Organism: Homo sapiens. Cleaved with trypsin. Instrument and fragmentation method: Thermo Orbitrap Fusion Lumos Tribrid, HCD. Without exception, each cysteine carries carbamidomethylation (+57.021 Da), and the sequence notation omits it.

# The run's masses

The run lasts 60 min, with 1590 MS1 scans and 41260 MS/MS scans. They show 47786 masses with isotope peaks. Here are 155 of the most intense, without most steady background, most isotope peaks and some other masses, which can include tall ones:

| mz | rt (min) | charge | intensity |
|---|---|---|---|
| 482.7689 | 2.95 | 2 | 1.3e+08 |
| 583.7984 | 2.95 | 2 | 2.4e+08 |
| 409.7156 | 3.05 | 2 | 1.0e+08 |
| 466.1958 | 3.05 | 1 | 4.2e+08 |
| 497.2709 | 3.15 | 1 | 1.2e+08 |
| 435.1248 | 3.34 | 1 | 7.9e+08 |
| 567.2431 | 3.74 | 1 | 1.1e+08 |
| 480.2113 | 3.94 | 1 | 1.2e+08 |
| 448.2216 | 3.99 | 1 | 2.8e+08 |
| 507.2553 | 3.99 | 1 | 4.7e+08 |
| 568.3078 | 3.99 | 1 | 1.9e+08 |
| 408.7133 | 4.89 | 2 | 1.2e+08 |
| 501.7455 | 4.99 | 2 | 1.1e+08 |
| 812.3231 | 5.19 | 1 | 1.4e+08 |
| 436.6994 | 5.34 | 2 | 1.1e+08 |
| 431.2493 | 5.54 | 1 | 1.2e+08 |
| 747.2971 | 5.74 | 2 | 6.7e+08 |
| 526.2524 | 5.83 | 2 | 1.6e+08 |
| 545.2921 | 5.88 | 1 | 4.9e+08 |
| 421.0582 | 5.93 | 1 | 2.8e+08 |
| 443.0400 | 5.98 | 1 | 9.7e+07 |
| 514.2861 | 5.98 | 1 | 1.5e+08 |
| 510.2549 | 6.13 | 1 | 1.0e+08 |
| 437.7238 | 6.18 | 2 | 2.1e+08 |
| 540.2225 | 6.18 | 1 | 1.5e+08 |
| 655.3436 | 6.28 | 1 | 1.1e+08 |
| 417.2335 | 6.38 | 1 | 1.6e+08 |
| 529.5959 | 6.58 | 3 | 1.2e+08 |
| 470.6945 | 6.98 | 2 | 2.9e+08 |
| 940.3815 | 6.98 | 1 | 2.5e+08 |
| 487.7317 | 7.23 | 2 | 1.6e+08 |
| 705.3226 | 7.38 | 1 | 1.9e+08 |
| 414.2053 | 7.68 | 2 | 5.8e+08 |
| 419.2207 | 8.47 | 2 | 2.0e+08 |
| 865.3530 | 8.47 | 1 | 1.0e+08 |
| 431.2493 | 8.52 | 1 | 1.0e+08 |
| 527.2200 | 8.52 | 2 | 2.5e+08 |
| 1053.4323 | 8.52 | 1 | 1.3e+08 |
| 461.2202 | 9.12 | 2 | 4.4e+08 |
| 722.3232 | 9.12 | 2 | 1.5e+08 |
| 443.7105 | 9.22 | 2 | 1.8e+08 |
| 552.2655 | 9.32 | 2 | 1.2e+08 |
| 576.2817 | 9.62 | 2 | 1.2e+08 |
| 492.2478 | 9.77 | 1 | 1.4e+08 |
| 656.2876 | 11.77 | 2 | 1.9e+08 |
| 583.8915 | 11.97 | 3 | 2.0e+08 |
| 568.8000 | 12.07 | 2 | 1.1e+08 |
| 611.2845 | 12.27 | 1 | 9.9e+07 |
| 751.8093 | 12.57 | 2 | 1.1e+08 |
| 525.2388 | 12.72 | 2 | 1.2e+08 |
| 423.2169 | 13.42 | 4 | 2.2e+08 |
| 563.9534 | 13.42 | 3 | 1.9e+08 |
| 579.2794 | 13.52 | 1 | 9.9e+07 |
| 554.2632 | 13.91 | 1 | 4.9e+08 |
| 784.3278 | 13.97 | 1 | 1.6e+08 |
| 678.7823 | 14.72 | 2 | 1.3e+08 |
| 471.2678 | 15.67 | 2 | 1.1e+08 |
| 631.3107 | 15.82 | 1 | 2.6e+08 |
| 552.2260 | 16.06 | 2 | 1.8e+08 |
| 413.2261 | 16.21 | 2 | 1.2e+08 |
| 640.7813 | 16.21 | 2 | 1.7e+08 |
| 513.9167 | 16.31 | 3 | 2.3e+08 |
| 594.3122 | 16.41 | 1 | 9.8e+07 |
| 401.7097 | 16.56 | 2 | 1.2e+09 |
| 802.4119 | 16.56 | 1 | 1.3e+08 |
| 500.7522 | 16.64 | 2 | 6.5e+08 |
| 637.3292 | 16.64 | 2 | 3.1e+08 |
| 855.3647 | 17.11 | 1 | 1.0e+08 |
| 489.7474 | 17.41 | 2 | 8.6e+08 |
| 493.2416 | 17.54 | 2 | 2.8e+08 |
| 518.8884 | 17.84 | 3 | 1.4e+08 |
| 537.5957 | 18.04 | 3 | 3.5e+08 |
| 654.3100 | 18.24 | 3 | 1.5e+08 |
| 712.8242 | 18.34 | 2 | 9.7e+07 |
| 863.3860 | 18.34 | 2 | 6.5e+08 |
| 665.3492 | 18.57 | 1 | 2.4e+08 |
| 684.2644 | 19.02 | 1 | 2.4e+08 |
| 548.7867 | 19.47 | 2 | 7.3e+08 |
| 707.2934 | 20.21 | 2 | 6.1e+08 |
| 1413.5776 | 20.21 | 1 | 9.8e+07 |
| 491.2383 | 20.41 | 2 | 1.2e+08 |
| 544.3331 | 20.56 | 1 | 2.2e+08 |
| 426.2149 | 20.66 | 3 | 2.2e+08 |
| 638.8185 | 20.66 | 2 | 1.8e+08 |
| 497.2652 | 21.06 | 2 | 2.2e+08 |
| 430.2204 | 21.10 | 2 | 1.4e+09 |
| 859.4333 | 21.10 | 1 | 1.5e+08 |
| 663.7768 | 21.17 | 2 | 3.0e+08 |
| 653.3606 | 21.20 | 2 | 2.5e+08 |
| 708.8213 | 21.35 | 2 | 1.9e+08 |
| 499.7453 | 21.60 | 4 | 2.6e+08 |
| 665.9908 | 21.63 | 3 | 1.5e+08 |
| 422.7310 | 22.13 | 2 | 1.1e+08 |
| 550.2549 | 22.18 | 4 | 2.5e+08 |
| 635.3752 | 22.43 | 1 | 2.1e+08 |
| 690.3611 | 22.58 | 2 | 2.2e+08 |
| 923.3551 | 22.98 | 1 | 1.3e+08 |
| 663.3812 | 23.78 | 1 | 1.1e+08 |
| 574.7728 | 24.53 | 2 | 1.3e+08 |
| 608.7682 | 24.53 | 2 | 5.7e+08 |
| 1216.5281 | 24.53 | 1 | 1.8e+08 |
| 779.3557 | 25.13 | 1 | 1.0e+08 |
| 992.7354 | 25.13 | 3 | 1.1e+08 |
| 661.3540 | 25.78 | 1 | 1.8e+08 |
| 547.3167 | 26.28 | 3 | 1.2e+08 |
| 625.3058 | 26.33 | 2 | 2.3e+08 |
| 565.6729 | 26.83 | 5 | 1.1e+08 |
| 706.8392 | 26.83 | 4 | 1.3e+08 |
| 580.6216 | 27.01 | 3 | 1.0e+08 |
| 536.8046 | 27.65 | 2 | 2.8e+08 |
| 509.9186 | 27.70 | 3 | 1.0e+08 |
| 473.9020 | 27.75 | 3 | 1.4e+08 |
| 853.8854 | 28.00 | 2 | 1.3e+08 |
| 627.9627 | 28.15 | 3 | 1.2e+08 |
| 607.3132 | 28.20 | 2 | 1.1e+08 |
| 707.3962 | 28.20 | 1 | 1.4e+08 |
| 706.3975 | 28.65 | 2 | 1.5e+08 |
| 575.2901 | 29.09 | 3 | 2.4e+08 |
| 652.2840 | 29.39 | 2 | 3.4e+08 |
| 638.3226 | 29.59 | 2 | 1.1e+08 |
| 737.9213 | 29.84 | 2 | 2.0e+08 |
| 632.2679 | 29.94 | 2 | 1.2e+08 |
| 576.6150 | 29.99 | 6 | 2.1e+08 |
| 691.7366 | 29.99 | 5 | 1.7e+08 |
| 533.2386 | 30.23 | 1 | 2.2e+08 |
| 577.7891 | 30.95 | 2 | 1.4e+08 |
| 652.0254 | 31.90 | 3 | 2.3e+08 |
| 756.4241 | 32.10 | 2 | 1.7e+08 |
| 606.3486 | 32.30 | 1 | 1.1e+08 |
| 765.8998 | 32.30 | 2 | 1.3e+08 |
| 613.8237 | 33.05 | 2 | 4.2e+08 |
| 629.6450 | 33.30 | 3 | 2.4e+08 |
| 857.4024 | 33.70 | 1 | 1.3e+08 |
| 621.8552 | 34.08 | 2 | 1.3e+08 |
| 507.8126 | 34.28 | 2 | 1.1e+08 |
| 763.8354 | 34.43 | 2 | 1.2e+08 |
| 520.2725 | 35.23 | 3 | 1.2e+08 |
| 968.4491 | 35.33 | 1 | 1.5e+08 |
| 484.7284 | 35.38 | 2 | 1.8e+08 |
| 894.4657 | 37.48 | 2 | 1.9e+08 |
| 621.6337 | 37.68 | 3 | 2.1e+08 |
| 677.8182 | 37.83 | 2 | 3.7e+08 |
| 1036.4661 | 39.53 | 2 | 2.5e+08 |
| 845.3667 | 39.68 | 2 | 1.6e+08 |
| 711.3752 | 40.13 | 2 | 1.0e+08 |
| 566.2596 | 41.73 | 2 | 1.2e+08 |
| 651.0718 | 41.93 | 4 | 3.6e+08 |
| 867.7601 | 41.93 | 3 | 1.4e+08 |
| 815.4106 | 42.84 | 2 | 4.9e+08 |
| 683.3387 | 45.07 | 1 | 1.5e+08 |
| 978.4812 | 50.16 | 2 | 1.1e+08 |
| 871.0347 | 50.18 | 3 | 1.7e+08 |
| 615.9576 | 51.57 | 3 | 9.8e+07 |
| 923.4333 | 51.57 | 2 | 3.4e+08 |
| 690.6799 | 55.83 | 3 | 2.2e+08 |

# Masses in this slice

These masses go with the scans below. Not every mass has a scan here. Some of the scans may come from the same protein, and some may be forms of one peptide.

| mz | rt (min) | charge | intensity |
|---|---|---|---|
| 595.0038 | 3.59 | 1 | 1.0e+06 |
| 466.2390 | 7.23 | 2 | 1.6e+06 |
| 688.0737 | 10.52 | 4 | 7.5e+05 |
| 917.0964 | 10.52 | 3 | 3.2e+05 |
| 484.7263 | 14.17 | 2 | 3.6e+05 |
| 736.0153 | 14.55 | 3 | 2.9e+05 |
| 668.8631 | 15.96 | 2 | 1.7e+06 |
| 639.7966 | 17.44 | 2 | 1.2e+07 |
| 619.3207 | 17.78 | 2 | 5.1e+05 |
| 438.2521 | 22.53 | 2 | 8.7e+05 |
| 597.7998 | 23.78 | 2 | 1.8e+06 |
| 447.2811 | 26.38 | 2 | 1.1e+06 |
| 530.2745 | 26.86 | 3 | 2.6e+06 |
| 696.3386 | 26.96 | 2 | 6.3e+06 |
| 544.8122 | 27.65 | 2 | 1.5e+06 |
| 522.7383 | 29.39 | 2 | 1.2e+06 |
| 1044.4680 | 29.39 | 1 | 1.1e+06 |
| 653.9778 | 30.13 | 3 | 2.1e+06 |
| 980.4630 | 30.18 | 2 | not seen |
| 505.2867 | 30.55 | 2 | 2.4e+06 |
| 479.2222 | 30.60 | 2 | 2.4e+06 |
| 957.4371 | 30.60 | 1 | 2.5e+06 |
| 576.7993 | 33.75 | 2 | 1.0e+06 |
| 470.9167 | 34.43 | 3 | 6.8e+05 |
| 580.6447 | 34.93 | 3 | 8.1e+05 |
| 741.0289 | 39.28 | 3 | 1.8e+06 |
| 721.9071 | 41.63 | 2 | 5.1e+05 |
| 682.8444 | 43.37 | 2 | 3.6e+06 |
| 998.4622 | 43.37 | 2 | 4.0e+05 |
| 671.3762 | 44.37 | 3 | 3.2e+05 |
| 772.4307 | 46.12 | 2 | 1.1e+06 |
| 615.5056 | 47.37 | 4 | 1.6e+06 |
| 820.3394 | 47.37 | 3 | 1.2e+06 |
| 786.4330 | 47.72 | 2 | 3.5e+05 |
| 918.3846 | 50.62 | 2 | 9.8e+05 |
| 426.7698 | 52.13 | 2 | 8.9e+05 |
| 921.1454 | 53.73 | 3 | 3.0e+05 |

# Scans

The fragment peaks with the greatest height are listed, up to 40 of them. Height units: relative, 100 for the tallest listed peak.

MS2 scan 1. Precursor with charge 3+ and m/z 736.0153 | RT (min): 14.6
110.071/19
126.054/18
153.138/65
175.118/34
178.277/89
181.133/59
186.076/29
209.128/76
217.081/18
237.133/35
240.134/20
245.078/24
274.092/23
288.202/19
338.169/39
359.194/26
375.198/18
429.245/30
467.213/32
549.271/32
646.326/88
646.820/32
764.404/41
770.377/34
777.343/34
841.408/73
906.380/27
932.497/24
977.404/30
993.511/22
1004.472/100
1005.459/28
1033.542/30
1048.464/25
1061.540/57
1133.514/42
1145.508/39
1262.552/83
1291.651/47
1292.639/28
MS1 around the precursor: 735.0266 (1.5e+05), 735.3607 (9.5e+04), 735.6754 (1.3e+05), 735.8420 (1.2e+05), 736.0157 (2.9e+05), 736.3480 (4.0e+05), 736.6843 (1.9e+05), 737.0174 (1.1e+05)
Peptide: RVPGPAEGPAEPAAEASDEAER
Estimated confidence: very likely, 90%
Marked peaks: 1061.540: b11 | 764.404: b8 | 1145.508: y11 | 175.118: y1 | 777.343: y7 | 1033.542: a11 | 906.380: y8 | 1048.464: y10 | 932.497: b10 | 240.134: int(PAA) | 375.198: y3

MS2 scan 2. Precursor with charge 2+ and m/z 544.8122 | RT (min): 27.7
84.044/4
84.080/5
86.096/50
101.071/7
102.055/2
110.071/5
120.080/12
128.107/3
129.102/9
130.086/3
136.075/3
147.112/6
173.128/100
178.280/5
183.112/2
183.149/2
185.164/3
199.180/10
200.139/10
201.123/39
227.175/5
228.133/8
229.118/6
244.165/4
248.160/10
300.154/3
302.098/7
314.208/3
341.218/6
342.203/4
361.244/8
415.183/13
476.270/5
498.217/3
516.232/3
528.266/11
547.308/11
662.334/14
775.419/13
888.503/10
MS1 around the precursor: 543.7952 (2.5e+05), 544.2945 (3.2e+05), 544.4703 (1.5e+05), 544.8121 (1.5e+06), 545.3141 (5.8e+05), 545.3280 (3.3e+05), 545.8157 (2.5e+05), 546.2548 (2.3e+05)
Peptide: TVILDADLTK
Estimated confidence: near certain, 99%
Marked peaks: 173.128: a2 | 86.096: immonium L/I | 201.123: b2 | 662.334: y6 | 415.183: int(LDAD) | 775.419: y7 | 547.308: y5 | 888.503: y8 | 248.160: y2 | 199.180: int(IL-CO) | 129.102: y1-H2O | 361.244: y3 | 302.098: int(DAD) | 147.112: y1 | 229.118: int(LD) | 84.080: immonium K-NH3 | 227.175: int(IL) | 476.270: y4 | 342.203: int(ILD) | 314.208: b3 | 300.154: int(LDA) | 130.086: y1-NH3 | 183.112: b2-H2O

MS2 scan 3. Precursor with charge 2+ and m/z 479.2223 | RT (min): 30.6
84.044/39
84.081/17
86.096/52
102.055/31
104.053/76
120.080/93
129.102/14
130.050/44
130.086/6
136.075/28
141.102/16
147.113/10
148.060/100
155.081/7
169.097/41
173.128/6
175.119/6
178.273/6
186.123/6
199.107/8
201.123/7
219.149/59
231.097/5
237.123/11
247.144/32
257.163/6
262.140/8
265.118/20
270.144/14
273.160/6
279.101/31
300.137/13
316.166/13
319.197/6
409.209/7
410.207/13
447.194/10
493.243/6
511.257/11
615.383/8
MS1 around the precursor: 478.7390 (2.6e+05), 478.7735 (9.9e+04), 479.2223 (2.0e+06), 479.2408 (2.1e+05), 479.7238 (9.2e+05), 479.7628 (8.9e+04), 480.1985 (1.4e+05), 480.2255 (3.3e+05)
Peptide: FVYTPAME
Estimated confidence: near certain, 98%
Marked peaks: 148.060: y1 | 120.080: immonium F | 104.053: immonium M | 219.149: a2 | 130.050: y1-H2O | 169.097: int(PA) | 84.044: immonium E-H2O | 247.144: b2 | 279.101: y2 | 102.055: immonium E | 136.075: immonium Y | 265.118: int(YT) | 141.102: int(PA-CO) | 270.144: int(TPA) | 410.207: b3 | 300.137: int(PAM) | 237.123: int(YT-CO) | 511.257: b4 | 447.194: y4 | 199.107: int(TP) | 493.243: b4-H2O

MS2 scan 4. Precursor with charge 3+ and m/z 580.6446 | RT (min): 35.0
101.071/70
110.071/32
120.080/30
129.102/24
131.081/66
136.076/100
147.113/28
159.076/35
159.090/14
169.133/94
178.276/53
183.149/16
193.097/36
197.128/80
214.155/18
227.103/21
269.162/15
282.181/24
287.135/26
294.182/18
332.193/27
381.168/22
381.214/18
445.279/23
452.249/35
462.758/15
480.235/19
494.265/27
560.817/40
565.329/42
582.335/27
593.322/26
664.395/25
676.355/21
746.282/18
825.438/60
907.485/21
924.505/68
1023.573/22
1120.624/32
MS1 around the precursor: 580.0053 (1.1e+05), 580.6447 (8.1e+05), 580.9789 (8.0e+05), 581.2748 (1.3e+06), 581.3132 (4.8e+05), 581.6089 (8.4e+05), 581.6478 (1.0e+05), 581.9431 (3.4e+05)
Peptide: SAQLGYPVVGWHIANK
Estimated confidence: near certain, 99%
Marked peaks: 136.076: immonium Y | 169.133: int(PV-CO) | 197.128: int(PV) | 101.071: immonium Q | 924.505: y8 | 131.081: y2²⁺ | 825.438: y7 | 560.817: y10²⁺ | 159.076: b2 | 1120.624: y10 | 110.071: immonium H | 147.113: y1 | 582.335: y5 | 332.193: y3 | 287.135: b3 | 129.102: y1-H2O | 445.279: y4 | 381.168: int(GWH) | 1023.573: y9 | 676.355: int(PVVGWH) | 907.485: y8-NH3 | 480.235: int(VGWH) | 462.758: y8²⁺ | 159.090: immonium W

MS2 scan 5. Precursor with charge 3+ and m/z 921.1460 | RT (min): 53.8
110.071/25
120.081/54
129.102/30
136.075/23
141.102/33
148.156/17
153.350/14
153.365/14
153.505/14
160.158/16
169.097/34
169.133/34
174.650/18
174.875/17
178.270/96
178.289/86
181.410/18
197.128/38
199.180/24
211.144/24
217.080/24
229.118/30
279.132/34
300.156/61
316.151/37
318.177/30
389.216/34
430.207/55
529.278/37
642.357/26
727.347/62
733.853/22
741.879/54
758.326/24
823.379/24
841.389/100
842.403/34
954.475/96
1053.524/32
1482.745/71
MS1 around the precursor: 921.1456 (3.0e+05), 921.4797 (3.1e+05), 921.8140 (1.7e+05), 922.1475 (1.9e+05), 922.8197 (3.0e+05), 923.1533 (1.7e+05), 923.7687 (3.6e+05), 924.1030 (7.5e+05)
Peptide: unassigned

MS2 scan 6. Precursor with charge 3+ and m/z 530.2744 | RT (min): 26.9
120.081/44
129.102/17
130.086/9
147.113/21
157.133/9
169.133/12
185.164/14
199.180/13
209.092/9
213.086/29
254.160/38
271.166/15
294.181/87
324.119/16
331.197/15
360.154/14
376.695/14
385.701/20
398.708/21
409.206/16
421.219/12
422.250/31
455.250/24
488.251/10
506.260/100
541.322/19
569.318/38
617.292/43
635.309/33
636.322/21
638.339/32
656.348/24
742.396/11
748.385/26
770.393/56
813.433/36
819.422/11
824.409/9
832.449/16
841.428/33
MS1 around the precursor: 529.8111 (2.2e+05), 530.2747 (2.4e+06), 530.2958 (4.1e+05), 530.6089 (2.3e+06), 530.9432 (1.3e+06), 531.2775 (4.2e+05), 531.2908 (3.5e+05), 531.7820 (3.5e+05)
Peptide: PRPAFSNALEPDFK
Estimated confidence: near certain, 99%
Marked peaks: 506.260: y4 | 294.181: y2 | 770.393: b7 | 120.081: immonium F | 617.292: y5-H2O | 254.160: b2 | 569.318: b5 | 813.433: a8 | 841.428: b8 | 638.339: b6-H2O | 422.250: b4 | 213.086: int(PD) | 748.385: y6 | 656.348: b6 | 147.113: y1 | 385.701: b7²⁺ | 541.322: a5 | 129.102: y1-H2O | 409.206: y3 | 360.154: int(PDF) | 376.695: b7-H2O²⁺ | 421.219: b8²⁺ | 742.396: a7 | 819.422: y7 | 488.251: y4-H2O | 130.086: y1-NH3 | 824.409: b8-NH3

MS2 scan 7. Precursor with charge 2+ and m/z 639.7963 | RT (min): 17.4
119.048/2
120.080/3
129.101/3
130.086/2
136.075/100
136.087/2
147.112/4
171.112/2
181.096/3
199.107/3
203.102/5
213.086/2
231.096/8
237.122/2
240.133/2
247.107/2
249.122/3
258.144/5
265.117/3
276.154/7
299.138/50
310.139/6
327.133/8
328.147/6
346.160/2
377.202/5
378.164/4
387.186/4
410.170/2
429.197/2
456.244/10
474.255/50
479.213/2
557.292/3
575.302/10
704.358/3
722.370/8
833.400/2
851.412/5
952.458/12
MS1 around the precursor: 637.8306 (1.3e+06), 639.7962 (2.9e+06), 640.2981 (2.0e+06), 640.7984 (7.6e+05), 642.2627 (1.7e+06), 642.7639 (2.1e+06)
Peptide: YYTEFTPTEK
Estimated confidence: near certain, 99%
Marked peaks: 136.075: immonium Y | 299.138: a2 | 474.255: y4 | 952.458: y8 | 575.302: y5 | 456.244: y4-H2O | 722.370: y6 | 327.133: b2 | 231.096: int(TE) | 276.154: y2 | 328.147: int(PTE) | 310.139: int(PTE-H2O) | 377.202: y3 | 258.144: y2-H2O | 203.102: int(TE-CO) | 851.412: y7 | 378.164: int(TEF) | 147.112: y1 | 199.107: int(TP) | 129.101: y1-H2O | 181.096: int(TP-H2O) | 557.292: y5-H2O | 704.358: y6-H2O | 249.122: int(FT) | 120.080: immonium F | 265.117: int(YT) | 410.170: b3-H2O | 429.197: int(TPTE) | 247.107: int(YT-H2O) | 171.112: int(TP-CO) | 237.122: int(YT-CO) | 833.400: y7-H2O | 130.086: y1-NH3 | 479.213: int(TEFT) | 213.086: int(TE-H2O)

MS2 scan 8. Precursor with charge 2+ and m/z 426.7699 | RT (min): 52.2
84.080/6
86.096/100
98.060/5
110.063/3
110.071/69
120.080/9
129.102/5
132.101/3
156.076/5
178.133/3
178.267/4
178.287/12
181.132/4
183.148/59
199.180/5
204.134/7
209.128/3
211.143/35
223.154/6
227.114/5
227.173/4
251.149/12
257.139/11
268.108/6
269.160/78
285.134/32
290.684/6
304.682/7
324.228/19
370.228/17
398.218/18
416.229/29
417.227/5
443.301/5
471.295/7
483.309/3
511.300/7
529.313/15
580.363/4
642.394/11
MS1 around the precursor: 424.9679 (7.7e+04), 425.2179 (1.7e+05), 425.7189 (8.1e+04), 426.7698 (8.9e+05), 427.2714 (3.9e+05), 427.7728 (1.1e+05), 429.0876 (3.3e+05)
Peptide: LPLIFHL
Estimated confidence: near certain, 99%
Marked peaks: 86.096: immonium L/I | 269.160: y2 | 110.071: immonium H | 183.148: a2 | 211.143: b2 | 285.134: int(FH) | 416.229: y3 | 324.228: b3 | 398.218: y3-H2O | 370.228: y6²⁺ | 529.313: y4 | 251.149: y2-H2O | 642.394: y5 | 257.139: int(FH-CO) | 120.080: immonium F | 471.295: int(PLIF) | 511.300: y4-H2O | 199.180: int(LI-CO) | 227.173: int(LI) | 132.101: y1

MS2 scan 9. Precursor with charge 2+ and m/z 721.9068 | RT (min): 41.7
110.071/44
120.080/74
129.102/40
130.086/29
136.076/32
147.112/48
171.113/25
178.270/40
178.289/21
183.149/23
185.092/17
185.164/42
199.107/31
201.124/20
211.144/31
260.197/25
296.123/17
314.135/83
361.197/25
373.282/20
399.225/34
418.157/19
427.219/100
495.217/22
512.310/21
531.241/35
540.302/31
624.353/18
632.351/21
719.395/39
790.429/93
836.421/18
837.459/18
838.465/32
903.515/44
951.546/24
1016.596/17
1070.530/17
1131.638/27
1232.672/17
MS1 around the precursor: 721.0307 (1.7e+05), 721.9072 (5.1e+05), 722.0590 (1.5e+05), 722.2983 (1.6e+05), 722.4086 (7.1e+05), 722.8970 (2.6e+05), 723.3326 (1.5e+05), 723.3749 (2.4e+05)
Peptide: IPTDLIASSGDIIK
Estimated confidence: near certain, 99%
Marked peaks: 427.219: b4 | 790.429: y8 | 314.135: int(PTD) | 147.112: y1 | 903.515: y9 | 129.102: y1-H2O | 719.395: y7 | 399.225: a4 | 211.144: b2 | 540.302: b5 | 199.107: int(PT) | 130.086: y1-NH3 | 260.197: y2 | 171.113: int(PT-CO) | 183.149: a2 | 512.310: a5 | 373.282: y3 | 1016.596: y10 | 1070.530: b11 | 296.123: int(PTD-H2O) | 1232.672: y12

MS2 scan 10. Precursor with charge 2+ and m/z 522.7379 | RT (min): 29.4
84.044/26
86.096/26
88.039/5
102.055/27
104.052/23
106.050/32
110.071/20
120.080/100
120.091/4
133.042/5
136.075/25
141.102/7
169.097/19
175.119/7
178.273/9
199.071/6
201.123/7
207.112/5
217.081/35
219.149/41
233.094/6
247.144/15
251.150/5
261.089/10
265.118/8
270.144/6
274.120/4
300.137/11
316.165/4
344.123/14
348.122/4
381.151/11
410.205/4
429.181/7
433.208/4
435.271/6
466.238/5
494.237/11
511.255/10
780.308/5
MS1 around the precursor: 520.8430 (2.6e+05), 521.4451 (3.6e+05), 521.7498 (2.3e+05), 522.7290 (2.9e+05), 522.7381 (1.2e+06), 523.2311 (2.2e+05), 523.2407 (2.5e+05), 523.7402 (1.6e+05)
Against scan 3, the neutral mass is about 87.03 Da heavier. Shared peaks include scan 3's b2, b3 and b4.
Peptide: FVYTPAMES
Estimated confidence: very likely, 95%
Marked peaks: 120.080: immonium F | 219.149: a2 | 217.081: y2-H2O | 106.050: y1 | 102.055: immonium E | 84.044: immonium E-H2O | 136.075: immonium Y | 104.052: immonium M | 169.097: int(PA) | 247.144: b2 | 300.137: int(PAM) | 511.255: b4 | 261.089: int(ME) | 265.118: int(YT) | 141.102: int(PA-CO) | 429.181: int(PAME) | 270.144: int(TPA) | 233.094: int(ME-CO) | 780.308: y7-H2O | 88.039: y1-H2O | 410.205: b3 | 433.208: int(YTPA) | 348.122: y3-H2O

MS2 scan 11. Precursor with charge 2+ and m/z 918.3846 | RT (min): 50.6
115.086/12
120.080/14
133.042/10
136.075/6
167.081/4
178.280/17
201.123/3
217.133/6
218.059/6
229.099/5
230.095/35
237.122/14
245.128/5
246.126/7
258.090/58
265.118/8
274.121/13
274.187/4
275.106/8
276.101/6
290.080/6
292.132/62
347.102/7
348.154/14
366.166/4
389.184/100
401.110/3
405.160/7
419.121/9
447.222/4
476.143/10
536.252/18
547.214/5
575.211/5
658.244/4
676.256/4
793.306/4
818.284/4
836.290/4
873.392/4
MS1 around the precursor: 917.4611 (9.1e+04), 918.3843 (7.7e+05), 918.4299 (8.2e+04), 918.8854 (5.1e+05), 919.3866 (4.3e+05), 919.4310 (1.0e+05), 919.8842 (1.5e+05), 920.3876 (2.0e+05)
Peptide: TYTVGCEECTVFPCL
Estimated confidence: very likely, 90%
Marked peaks: 389.184: y3 | 292.132: y2 | 258.090: int(PC) | 230.095: int(PC-CO) | 536.252: y4 | 348.154: b3-H2O | 120.080: immonium F | 237.122: a2 | 274.121: y2-H2O | 133.042: immonium C(cam) | 476.143: int(GCEE) | 419.121: int(CEE) | 265.118: b2 | 347.102: int(GCE) | 405.160: int(FPC) | 136.075: immonium Y | 217.133: int(FP-CO) | 218.059: int(GC) | 290.080: int(CE) | 245.128: int(FP) | 366.166: b3 | 447.222: b4-H2O | 201.123: int(TV) | 401.110: int(CEE-H2O)

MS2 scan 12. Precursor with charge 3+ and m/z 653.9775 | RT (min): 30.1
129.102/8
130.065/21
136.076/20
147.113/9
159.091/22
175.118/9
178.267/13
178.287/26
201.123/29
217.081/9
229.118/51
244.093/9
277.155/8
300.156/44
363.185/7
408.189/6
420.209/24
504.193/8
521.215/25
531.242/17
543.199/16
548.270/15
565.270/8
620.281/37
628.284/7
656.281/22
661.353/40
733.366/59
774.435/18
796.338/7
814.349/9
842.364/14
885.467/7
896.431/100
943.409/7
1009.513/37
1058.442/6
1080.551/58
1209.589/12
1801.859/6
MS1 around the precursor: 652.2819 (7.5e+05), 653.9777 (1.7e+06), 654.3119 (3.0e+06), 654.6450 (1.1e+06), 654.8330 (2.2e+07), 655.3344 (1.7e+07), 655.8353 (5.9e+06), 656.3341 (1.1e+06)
Peptide: SGTHCLWTDQLLQGSEK
Estimated confidence: near certain, 99%
Marked peaks: 661.353: y6 | 420.209: y4 | 159.091: immonium W | 656.281: b6 | 774.435: y7 | 531.242: y5-NH3 | 543.199: b5 | 548.270: y5 | 842.364: b7 | 147.113: y1 | 129.102: y1-H2O | 363.185: y3 | 885.467: y8-NH3 | 943.409: b8 | 628.284: a6 | 1058.442: b9

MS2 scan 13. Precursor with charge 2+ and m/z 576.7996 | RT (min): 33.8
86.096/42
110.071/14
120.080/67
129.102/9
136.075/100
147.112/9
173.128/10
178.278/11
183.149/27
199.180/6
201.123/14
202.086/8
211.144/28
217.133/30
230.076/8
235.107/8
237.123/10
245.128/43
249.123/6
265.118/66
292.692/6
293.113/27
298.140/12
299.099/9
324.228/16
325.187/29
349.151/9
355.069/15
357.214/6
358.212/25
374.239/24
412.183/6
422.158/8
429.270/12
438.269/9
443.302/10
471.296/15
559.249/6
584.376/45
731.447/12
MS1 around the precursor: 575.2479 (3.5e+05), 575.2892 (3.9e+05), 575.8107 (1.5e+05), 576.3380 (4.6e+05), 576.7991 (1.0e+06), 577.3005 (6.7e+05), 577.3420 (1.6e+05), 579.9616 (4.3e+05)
Peptide: YEEFPINLK
Estimated confidence: near certain, 98%
Marked peaks: 136.075: immonium Y | 120.080: immonium F | 265.118: a2 | 584.376: y5 | 245.128: int(FP) | 86.096: immonium L/I | 217.133: int(FP-CO) | 325.187: int(PIN) | 211.144: int(PI) | 183.149: int(PI-CO) | 293.113: b2 | 358.212: int(FPI) | 374.239: y3 | 731.447: y6 | 147.112: y1 | 129.102: y1-H2O | 438.269: int(PINL) | 422.158: b3 | 357.214: y3-NH3 | 292.692: y5²⁺

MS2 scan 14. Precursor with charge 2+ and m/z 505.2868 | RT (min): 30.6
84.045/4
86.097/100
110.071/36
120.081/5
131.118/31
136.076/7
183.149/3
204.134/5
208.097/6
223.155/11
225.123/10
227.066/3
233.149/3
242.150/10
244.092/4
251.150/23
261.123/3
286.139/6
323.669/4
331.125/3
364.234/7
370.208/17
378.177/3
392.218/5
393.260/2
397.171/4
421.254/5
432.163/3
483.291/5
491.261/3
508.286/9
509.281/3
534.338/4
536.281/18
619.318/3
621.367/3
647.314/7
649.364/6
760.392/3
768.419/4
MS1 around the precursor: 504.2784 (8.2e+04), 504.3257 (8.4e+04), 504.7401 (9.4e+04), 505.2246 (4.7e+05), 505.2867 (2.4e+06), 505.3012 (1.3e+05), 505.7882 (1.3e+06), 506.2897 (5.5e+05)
Peptide: LQDGLLHIT
Estimated confidence: very likely, 95%
Marked peaks: 86.097: immonium L/I | 110.071: immonium H | 251.150: int(LH) | 370.208: y3 | 223.155: int(LH-CO) | 242.150: b2 | 225.123: b2-NH3 | 364.234: int(LLH) | 286.139: int(DGL) | 421.254: int(GLLH) | 483.291: y4 | 84.045: immonium Q-NH3 | 244.092: int(QD) | 768.419: y7 | 397.171: b4-NH3 | 760.392: b7-NH3 | 233.149: y2

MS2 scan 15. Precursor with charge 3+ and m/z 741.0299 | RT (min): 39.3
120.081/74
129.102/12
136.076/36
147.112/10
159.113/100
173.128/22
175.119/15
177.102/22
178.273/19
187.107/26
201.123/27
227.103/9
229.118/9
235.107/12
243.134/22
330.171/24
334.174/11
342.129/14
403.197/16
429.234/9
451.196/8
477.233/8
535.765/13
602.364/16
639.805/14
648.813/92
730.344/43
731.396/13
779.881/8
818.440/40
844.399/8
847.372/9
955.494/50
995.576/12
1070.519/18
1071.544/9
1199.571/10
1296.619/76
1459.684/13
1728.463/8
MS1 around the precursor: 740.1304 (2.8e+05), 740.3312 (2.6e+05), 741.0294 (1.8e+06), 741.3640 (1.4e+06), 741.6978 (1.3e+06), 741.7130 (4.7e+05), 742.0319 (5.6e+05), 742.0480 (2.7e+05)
Peptide: SVFSIEVYPEDHSELQSVR
Estimated confidence: near certain, 99%
Marked peaks: 159.113: a2 | 648.813: y11²⁺ | 1296.619: y11 | 120.081: immonium F | 955.494: y8 | 730.344: y12²⁺ | 818.440: y7 | 136.076: immonium Y | 201.123: int(SI) | 187.107: b2 | 173.128: int(SI-CO) | 243.134: int(IE) | 1070.519: y9 | 403.197: b4-H2O | 602.364: y5 | 175.119: y1 | 639.805: y11-H2O²⁺ | 342.129: int(PED) | 535.765: y9²⁺ | 731.396: y6 | 1459.684: y12 | 235.107: int(FS) | 334.174: b3 | 1199.571: y10 | 429.234: int(SIEV) | 229.118: int(EV) | 227.103: int(PE) | 844.399: y14²⁺ | 477.233: int(FSIE) | 779.881: y13²⁺

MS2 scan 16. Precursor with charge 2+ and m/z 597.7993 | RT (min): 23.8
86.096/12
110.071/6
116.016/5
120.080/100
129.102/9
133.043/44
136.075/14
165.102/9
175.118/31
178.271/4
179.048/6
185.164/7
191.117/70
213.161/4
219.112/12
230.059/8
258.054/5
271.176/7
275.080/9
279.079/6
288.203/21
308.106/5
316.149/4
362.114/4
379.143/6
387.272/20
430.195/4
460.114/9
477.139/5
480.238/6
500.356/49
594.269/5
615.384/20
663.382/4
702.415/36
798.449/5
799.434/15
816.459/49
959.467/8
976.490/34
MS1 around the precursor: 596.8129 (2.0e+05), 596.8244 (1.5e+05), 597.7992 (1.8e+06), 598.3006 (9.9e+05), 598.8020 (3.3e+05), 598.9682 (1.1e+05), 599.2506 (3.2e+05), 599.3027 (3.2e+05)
Peptide: AFCNSDLVIR
Estimated confidence: very likely, 85%
Not ruled out: AFCNSDIVIR (long shot, 10%)
I/L variants: identical fragment masses.
Marked peaks under the best match: 120.080: immonium F | 191.117: a2 | 500.356: y4 | 816.459: y7 | 133.043: immonium C(cam) | 702.415: y6 | 976.490: y8 | 175.118: y1 | 288.203: y2 | 615.384: y5 | 387.272: y3 | 799.434: y7-NH3 | 219.112: b2 | 86.096: immonium L/I | 275.080: int(CN) | 959.467: y8-NH3 | 271.176: y2-NH3 | 185.164: int(LV-CO) | 480.238: y8-NH3²⁺ | 379.143: b3 | 308.106: int(FC) | 477.139: int(CNSD) | 798.449: y7-H2O | 213.161: int(LV) | 362.114: int(CNS) | 316.149: int(SDL) | 430.195: int(NSDL)

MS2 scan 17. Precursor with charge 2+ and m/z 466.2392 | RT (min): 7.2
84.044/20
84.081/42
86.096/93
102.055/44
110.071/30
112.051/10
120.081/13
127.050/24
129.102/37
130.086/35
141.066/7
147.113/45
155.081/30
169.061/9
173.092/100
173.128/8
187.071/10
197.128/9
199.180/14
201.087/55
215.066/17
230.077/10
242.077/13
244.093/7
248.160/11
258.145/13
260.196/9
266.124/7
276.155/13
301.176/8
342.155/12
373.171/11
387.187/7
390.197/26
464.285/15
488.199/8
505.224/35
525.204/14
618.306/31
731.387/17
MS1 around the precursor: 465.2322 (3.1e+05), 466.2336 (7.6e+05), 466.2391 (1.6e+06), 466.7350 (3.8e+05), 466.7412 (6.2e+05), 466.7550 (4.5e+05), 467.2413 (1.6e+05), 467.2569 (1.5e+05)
Peptide: AELLDNEK
Estimated confidence: near certain, 99%
Marked peaks: 173.092: a2 | 86.096: immonium L/I | 201.087: b2 | 147.113: y1 | 102.055: immonium E | 84.081: immonium K-NH3 | 129.102: y1-H2O | 130.086: y1-NH3 | 505.224: y4 | 618.306: y5 | 390.197: y3 | 84.044: immonium E-H2O | 731.387: y6 | 276.155: y2 | 258.145: y2-H2O | 373.171: y3-NH3 | 230.077: int(DN) | 488.199: y4-NH3 | 244.093: int(NE)

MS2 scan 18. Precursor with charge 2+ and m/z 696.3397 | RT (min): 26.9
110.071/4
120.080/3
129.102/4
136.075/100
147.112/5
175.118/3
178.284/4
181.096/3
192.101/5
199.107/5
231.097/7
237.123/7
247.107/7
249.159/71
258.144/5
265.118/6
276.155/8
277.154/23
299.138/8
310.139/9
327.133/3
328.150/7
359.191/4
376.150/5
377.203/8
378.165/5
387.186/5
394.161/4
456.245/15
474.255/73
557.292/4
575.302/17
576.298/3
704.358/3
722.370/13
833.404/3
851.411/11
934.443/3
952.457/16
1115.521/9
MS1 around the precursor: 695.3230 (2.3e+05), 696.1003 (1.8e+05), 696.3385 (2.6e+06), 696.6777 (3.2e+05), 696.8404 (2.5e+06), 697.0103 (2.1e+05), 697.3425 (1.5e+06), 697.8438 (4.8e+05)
Against scan 7, the neutral mass is about 113.09 Da heavier. The peaks in common include scan 7's y1, y2, y3, y4, y5, y6, y7 and y8.
Peptide: LYYTEFTPTEK
Estimated confidence: near certain, 99%
Marked peaks: 136.075: immonium Y | 474.255: y4 | 249.159: a2 | 277.154: b2 | 575.302: y5 | 952.457: y8 | 456.245: y4-H2O | 722.370: y6 | 851.411: y7 | 1115.521: y9 | 310.139: int(PTE-H2O) | 276.155: y2 | 299.138: int(YY-CO) | 377.203: y3 | 237.123: int(YT-CO) | 231.097: int(TE) | 328.150: int(PTE) | 247.107: int(YT-H2O) | 265.118: int(YT) | 258.144: y2-H2O | 378.165: int(TEF) | 199.107: int(TP) | 376.150: int(YTE-H2O) | 147.112: y1 | 129.102: y1-H2O | 557.292: y5-H2O | 394.161: int(YTE) | 359.191: y3-H2O | 120.080: immonium F | 833.404: y7-H2O | 181.096: int(TP-H2O) | 704.358: y6-H2O | 327.133: int(YY) | 934.443: y8-H2O

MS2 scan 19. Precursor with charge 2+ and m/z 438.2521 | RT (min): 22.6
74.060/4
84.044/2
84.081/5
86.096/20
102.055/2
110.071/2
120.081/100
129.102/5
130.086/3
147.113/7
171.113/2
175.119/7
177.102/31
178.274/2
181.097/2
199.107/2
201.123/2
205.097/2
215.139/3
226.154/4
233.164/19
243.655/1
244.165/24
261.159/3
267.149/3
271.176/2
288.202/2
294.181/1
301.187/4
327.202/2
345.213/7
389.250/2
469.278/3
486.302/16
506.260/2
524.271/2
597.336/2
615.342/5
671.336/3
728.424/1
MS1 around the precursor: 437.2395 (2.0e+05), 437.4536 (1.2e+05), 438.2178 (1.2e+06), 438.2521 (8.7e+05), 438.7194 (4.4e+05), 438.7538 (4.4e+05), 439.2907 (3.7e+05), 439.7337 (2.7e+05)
Peptide: FLEPTLR
Estimated confidence: very likely, 95%
Marked peaks: 120.081: immonium F | 86.096: immonium L/I | 233.164: a2 | 486.302: y4 | 175.119: y1 | 615.342: y5 | 74.060: immonium T | 261.159: b2 | 215.139: int(TL) | 469.278: y4-NH3 | 181.097: int(PT-H2O) | 199.107: int(PT) | 597.336: y5-H2O | 84.044: immonium E-H2O | 389.250: y3 | 102.055: immonium E | 288.202: y2 | 171.113: int(PT-CO) | 271.176: y2-NH3 | 243.655: y4²⁺ | 728.424: y6

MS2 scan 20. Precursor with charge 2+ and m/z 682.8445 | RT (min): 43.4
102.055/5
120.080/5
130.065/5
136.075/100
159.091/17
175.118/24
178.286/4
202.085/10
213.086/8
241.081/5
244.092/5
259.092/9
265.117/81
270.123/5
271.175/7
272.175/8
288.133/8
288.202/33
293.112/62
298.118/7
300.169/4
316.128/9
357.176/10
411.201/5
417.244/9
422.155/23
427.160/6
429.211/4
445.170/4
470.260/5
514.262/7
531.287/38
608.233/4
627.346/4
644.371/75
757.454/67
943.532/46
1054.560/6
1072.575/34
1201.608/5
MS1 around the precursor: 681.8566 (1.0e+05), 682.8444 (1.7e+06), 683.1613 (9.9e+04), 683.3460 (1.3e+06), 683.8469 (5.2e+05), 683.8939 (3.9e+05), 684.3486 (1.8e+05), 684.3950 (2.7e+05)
Peptide: YEEWLLNEIR
Estimated confidence: near certain, 99%
Marked peaks: 136.075: immonium Y | 265.117: a2 | 644.371: y5 | 757.454: y6 | 293.112: b2 | 943.532: y7 | 531.287: y4 | 1072.575: y8 | 288.202: y2 | 175.118: y1 | 422.155: b3 | 159.091: immonium W | 357.176: int(LNE) | 316.128: int(EW) | 417.244: y3 | 259.092: int(EE) | 288.133: int(EW-CO) | 272.175: int(WL-CO) | 514.262: y4-NH3 | 298.118: int(EW-H2O) | 271.175: y2-NH3 | 427.160: int(EEW-H2O) | 1054.560: y8-H2O | 1201.608: y9 | 411.201: int(EWL-H2O) | 102.055: immonium E | 244.092: int(NE) | 470.260: int(LLNE) | 241.081: int(EE-H2O) | 300.169: int(WL) | 627.346: y5-NH3 | 608.233: b4 | 445.170: int(EEW) | 429.211: int(EWL)

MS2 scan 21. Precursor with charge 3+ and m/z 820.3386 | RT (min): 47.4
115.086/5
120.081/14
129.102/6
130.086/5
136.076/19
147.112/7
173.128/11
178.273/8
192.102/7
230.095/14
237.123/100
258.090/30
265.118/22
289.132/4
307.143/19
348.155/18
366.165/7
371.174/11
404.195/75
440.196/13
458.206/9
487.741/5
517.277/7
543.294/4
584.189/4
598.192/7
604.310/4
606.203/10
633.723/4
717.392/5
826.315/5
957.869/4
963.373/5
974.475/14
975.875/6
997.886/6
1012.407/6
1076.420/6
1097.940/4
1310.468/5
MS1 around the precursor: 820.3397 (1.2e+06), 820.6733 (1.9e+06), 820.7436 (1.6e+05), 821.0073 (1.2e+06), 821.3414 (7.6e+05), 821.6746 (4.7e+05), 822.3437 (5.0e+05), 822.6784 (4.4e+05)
Peptide: TYTVGCEECTVFPCLSIPCK plus a calcium ion in place of two protons (+37.947 Da), site not determined
Estimated confidence: very likely, 90%
Marked peaks: 237.123: a2 | 404.195: y3 | 258.090: int(PC) | 265.118: b2 | 307.143: y2 | 136.076: immonium Y | 348.155: b3-H2O | 974.475: y8 | 120.081: immonium F | 230.095: int(PC-CO) | 371.174: int(PCL) | 458.206: int(PCLS) | 366.165: b3 | 147.112: y1 | 517.277: y4 | 997.886: y16²⁺ | 129.102: y1-H2O | 487.741: y8²⁺ | 130.086: y1-NH3 | 717.392: y6 | 1097.940: y18²⁺ | 604.310: y5 | 289.132: y2-H2O

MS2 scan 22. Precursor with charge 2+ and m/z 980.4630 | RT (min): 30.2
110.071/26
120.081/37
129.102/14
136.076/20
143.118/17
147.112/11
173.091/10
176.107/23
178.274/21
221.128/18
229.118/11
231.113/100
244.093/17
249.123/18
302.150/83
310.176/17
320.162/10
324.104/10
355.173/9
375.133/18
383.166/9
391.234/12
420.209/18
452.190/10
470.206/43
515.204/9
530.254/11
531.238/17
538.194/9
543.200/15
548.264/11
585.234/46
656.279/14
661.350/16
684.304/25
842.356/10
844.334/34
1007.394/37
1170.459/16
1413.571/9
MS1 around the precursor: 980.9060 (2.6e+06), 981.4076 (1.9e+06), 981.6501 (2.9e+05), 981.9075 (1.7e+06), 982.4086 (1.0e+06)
Same neutral mass as scan 12, at another charge and at about the same time. Shared peaks include scan 12's b5, b6, b7, y1, y4, y5 and y6.
Peptide: SGTHCLWTDQLLQGSEK
Estimated confidence: near certain, 99%
Marked peaks: 585.234: b10-NH3²⁺ | 110.071: immonium H | 420.209: y4 | 531.238: y5-NH3 | 661.350: y6 | 543.200: b5 | 129.102: y1-H2O | 656.279: b6 | 548.264: y5 | 530.254: y5-H2O | 147.112: y1 | 842.356: b7 | 383.166: b4 | 355.173: a4 | 515.204: a5

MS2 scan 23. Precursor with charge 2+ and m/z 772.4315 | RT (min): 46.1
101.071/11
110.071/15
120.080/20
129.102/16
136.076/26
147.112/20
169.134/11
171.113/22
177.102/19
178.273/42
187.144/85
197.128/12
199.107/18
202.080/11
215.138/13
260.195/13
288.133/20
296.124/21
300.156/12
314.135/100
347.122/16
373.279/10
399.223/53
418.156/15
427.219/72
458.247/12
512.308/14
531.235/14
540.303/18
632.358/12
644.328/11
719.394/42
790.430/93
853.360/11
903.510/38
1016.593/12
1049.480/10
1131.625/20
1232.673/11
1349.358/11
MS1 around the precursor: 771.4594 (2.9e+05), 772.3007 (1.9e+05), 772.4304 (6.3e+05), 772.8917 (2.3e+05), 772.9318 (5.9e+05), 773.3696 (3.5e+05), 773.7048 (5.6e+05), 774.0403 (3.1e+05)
Compared with scan 9, this peptide measures about 101.05 Da heavier. The peaks in common include that scan's y1, y2, y3, y7, y8, y9, y10 and y12.
Peptide: TIPTDLIASSGDIIK
Estimated confidence: near certain, 99%
Marked peaks: 314.135: int(PTD) | 790.430: y8 | 187.144: a2 | 427.219: int(IPTD) | 399.223: int(GDII) | 719.394: y7 | 903.510: y9 | 296.124: int(PTD-H2O) | 147.112: y1 | 1131.625: y11 | 540.303: int(PTDLI) | 129.102: y1-H2O | 215.138: b2 | 260.195: y2 | 632.358: y6 | 1016.593: y10 | 197.128: b2-H2O | 1232.673: y12 | 373.279: y3

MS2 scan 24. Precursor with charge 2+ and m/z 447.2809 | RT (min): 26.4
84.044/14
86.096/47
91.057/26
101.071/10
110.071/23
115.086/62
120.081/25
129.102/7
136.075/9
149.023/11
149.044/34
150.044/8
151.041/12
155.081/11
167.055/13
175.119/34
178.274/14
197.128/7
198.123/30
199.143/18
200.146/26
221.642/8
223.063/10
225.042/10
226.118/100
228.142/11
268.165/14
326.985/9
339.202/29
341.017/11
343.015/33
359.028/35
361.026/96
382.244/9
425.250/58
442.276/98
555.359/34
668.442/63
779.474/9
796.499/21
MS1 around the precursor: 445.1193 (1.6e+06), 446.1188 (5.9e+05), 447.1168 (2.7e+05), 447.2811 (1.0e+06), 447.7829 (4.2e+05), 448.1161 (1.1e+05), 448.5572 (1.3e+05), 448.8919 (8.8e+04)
Peptide: PQLLPGIR
Estimated confidence: near certain, 99%
Marked peaks: 226.118: b2 | 442.276: y4 | 668.442: y6 | 425.250: y4-NH3 | 86.096: immonium L/I | 555.359: y5 | 175.119: y1 | 198.123: a2 | 339.202: b3 | 796.499: y7 | 268.165: int(LPG) | 84.044: immonium Q-NH3 | 155.081: int(PG) | 101.071: immonium Q | 779.474: y7-NH3 | 221.642: y4²⁺

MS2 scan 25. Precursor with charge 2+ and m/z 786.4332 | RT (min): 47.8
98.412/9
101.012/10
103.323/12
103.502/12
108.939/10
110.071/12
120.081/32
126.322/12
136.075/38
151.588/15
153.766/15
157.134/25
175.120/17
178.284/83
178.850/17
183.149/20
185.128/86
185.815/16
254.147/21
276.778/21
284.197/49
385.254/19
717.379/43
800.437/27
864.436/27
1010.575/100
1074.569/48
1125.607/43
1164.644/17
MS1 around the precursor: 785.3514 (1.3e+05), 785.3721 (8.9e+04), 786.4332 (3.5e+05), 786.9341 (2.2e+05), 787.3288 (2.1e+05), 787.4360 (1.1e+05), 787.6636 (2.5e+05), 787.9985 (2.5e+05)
Peptide: LAVVDPLFGM(ox)QPIR
Estimated confidence: near certain, 99%
Marked peaks: 1010.575: y9-CH4SO | 185.128: b2 | 284.197: b3 | 1074.569: y9 | 717.379: y6 | 1125.607: y10-CH4SO | 120.081: immonium F | 800.437: y7-CH4SO | 864.436: y7 | 157.134: a2 | 385.254: y3 | 175.120: y1

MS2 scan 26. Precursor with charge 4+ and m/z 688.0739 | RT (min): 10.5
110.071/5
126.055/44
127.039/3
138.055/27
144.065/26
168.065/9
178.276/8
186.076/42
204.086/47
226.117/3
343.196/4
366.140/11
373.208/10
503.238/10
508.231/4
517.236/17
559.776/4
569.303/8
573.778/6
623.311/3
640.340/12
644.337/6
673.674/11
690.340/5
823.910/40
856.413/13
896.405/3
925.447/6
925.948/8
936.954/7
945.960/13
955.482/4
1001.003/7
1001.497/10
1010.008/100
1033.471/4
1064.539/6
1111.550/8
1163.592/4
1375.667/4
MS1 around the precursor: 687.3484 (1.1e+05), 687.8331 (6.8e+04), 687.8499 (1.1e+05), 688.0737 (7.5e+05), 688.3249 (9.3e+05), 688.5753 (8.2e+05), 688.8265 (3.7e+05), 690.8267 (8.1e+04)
Peptide: RVPSEAPPTEVPDRDPEK plus O-linked sugar of composition HexNAc2Hex2 (+730.264 Da), site not determined
Estimated confidence: very likely, 90%
Marked peaks: 1010.008: Y0²⁺ | 204.086: oxonium HexNAc | 186.076: oxonium HexNAc-H2O | 823.910: b15²⁺ | 138.055: oxonium HexNAc fragment | 144.065: oxonium HexNAc fragment | 856.413: y7 | 640.340: b6 | 366.140: oxonium HexHexNAc | 673.674: Y0³⁺ | 373.208: y3 | 168.065: oxonium HexNAc-2H2O | 1111.550: Y1²⁺ | 569.303: b5 | 936.954: b17²⁺ | 1064.539: b10 | 644.337: y5 | 690.340: y12²⁺ | 1375.667: b13 | 1163.592: b11 | 955.482: y8 | 623.311: b6-NH3

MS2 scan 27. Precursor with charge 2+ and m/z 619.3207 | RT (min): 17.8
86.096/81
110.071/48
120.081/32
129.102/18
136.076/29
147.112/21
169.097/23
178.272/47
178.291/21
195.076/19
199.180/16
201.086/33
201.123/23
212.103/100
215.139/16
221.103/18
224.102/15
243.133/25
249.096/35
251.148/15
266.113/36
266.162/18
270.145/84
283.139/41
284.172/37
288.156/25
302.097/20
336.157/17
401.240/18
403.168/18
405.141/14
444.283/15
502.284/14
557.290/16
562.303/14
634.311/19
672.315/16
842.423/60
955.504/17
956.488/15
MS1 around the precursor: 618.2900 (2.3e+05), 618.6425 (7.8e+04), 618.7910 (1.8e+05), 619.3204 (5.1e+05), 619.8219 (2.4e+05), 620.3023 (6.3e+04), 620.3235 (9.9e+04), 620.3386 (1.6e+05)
Peptide: NPALGIDCLHK
Estimated confidence: near certain, 99%
Marked peaks: 212.103: b2 | 86.096: immonium L/I | 842.423: y7 | 110.071: immonium H | 283.139: b3 | 284.172: y2 | 266.113: b3-NH3 | 169.097: int(PA) | 147.112: y1 | 195.076: b2-NH3 | 129.102: y1-H2O | 266.162: y2-H2O | 955.504: y8 | 672.315: y5 | 557.290: y4 | 562.303: y10²⁺

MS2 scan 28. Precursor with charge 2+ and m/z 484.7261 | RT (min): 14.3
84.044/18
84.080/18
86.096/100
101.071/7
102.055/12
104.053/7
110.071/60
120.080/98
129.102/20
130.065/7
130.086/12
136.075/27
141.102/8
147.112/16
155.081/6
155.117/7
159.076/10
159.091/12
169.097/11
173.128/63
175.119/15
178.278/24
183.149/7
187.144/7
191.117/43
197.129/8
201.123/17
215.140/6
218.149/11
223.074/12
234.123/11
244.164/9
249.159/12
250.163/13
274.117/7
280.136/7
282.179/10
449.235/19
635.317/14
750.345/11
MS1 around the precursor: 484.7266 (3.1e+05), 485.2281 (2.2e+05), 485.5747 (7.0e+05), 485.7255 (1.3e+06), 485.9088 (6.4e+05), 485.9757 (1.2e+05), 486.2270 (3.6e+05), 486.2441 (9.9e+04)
Peptide: AFDWGSSAK
Estimated confidence: near certain, 99%
Marked peaks: 120.080: immonium F | 191.117: a2 | 129.102: y1-H2O | 449.235: y5 | 84.080: immonium K-NH3 | 201.123: y2-NH3 | 147.112: y1 | 635.317: y6 | 159.091: immonium W | 130.086: y1-NH3 | 218.149: y2 | 750.345: y7

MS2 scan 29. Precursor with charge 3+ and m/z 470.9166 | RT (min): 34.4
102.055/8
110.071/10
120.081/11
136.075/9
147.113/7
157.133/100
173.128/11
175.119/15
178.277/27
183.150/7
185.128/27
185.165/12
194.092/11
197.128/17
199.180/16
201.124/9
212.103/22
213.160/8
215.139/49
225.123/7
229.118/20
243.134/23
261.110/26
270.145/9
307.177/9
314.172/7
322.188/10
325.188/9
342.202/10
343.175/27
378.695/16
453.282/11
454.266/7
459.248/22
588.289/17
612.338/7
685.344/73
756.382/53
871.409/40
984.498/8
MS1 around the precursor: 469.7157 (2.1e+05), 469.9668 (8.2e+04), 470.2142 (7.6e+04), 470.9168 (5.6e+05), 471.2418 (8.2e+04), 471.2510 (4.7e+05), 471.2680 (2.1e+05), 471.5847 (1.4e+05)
Peptide: ALELLDAPEHFR
Estimated confidence: near certain, 99%
Marked peaks: 157.133: a2 | 685.344: y5 | 756.382: y6 | 215.139: int(LE-CO) | 871.409: y7 | 343.175: y5²⁺ | 185.128: b2 | 243.134: int(LE) | 459.248: y3 | 229.118: int(LD) | 588.289: y4 | 378.695: y6²⁺ | 175.119: y1 | 120.081: immonium F | 342.202: int(LLD) | 322.188: y2 | 110.071: immonium H | 201.124: int(LD-CO) | 102.055: immonium E | 984.498: y8 | 314.172: b3 | 225.123: int(LE-H2O)

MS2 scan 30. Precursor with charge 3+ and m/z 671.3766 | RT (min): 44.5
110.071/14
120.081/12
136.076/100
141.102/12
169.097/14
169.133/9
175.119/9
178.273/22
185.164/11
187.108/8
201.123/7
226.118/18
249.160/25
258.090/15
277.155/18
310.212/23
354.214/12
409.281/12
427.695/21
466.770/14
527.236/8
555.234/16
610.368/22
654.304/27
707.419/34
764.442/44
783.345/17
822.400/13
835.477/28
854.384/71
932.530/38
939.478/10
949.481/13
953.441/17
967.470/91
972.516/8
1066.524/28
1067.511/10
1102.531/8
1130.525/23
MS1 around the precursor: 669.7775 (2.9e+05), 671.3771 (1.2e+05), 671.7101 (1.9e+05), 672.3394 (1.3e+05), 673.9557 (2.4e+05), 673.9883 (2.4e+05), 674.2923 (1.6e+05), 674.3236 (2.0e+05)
Peptide: VPIVIQDDSLPAGPPPQIR
Estimated confidence: very likely, 90%
Marked peaks: 764.442: y7 | 932.530: y9 | 707.419: y6 | 835.477: y8 | 310.212: b3 | 610.368: y5 | 226.118: int(PAG) | 466.770: y9²⁺ | 354.214: y6²⁺ | 409.281: b4 | 175.119: y1 | 169.133: a2

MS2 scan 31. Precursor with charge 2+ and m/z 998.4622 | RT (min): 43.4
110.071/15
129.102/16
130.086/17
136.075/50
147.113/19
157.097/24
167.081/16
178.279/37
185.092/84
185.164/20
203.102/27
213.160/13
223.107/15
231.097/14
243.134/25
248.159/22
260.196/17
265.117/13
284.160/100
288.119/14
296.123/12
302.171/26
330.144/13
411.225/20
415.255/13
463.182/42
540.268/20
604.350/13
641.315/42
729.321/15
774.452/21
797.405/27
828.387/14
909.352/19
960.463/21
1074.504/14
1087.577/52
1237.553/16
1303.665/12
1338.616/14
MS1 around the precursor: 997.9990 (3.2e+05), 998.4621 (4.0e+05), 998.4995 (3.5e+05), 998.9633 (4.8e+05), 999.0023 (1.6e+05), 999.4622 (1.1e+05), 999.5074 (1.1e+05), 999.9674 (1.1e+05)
Peptide: PSYDTETDPSEGLMNVLK
Estimated confidence: very likely, 90%
Marked peaks: 185.092: b2 | 1087.577: y10 | 136.075: immonium Y | 463.182: b4 | 203.102: int(TE-CO) | 157.097: a2 | 774.452: y7 | 185.164: int(VL-CO) | 147.113: y1 | 909.352: b8 | 260.196: y2 | 130.086: y1-NH3 | 167.081: b2-H2O | 129.102: y1-H2O | 231.097: int(TE) | 213.160: int(VL) | 604.350: y5 | 330.144: b3-H2O | 1303.665: y12

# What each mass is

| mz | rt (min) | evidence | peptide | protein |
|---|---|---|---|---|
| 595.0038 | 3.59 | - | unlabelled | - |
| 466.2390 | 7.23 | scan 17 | AELLDNEK | CACYBP |
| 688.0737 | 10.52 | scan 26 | RVPSEAPPTEVPDRDPEK plus O-linked sugar of composition HexNAc2Hex2 (+730.264 Da), site not determined | DAG1 |
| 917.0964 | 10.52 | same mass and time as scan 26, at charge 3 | RVPSEAPPTEVPDRDPEK and O-linked sugar of composition HexNAc2Hex2 (+730.264 Da), position not fixed by the fragments | DAG1 |
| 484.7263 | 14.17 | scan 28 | AFDWGSSAK | LIPA |
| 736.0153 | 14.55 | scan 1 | RVPGPAEGPAEPAAEASDEAER | TMEM132A |
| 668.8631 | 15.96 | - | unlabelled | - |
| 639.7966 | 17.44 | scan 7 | YYTEFTPTEK | B2M |
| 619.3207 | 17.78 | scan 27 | NPALGIDCLHK | CCT5 |
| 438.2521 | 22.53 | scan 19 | FLEPTLR | DARS1 |
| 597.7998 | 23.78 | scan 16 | AFCNSDLVIR | TIMP1 (or a close relative) |
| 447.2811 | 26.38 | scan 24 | PQLLPGIR | AHCY |
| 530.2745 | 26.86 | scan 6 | PRPAFSNALEPDFK | DAG1 |
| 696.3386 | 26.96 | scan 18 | LYYTEFTPTEK | B2M |
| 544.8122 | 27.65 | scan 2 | TVILDADLTK | DAG1 |
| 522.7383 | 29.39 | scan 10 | FVYTPAMES | TIMP1 |
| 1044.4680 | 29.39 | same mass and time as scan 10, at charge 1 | FVYTPAMES | TIMP1 |
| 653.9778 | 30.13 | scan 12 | SGTHCLWTDQLLQGSEK | TIMP1 |
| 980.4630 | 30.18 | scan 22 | SGTHCLWTDQLLQGSEK | TIMP1 |
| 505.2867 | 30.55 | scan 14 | LQDGLLHIT | TIMP1 |
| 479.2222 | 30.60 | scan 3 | FVYTPAME | TIMP1 |
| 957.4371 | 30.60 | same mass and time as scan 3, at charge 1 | FVYTPAME | TIMP1 |
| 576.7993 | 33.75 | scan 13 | YEEFPINLK | GALNS |
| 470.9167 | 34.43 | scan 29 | ALELLDAPEHFR | TMEM132A |
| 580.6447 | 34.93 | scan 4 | SAQLGYPVVGWHIANK | DAG1 |
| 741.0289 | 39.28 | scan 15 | SVFSIEVYPEDHSELQSVR | DAG1 |
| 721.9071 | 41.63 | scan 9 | IPTDLIASSGDIIK | DAG1 |
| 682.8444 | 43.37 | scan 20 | YEEWLLNEIR | ACTN4 (or a close relative) |
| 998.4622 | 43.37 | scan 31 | PSYDTETDPSEGLMNVLK | CACYBP |
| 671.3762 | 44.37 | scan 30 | VPIVIQDDSLPAGPPPQIR | SZRD1 |
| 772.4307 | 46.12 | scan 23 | TIPTDLIASSGDIIK | DAG1 |
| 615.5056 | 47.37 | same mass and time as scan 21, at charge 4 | TYTVGCEECTVFPCLSIPCK, carrying a calcium ion in place of two protons (+37.947 Da) at an undetermined site | TIMP1 |
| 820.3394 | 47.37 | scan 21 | TYTVGCEECTVFPCLSIPCK and a calcium ion in place of two protons (+37.947 Da), position not fixed by the fragments | TIMP1 |
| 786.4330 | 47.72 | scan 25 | LAVVDPLFGM(ox)QPIR | ASNS |
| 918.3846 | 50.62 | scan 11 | TYTVGCEECTVFPCL | TIMP1 |
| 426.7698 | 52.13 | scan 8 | LPLIFHL | GALNS |
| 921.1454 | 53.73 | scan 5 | unlabelled | - |

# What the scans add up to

- Scans 1 and 29: 2 peptides of Transmembrane protein 132A (TMEM132A, Q24JP5). These scans cover residues 49-60 and 513-534 of its 1023 residues.
- Scans 2, 4, 6, 9, 15, 23 and 26: 7 peptides of Dystroglycan 1 (DAG1, Q14118). These scans cover residues 81-95, 150-168, 192-201, 287-302, 688-701 and 726-743 of its 895 residues.
- Scans 3, 10, 11, 12, 14, 16, 21 and 22: 7 peptides of Metalloproteinase inhibitor 1 (TIMP1, P01033). These scans cover residues 34-43, 83-91, 112-120, 142-161 and 164-180 of its 207 residues. 1 of the peptides could also come from a close relative.
- Scans 7 and 18: 2 peptides of Beta-2-microglobulin (B2M, P61769). These scans cover residues 85-95 of its 119 residues.
- Scans 8 and 13: 2 peptides of N-acetylgalactosamine-6-sulfatase (GALNS, P34059). These scans cover residues 191-199 and 438-444 of its 522 residues.
- Scans 17 and 31: 2 peptides of Calcyclin-binding protein (CACYBP, Q9HB71). These scans cover residues 52-59 and 179-196 of its 228 residues.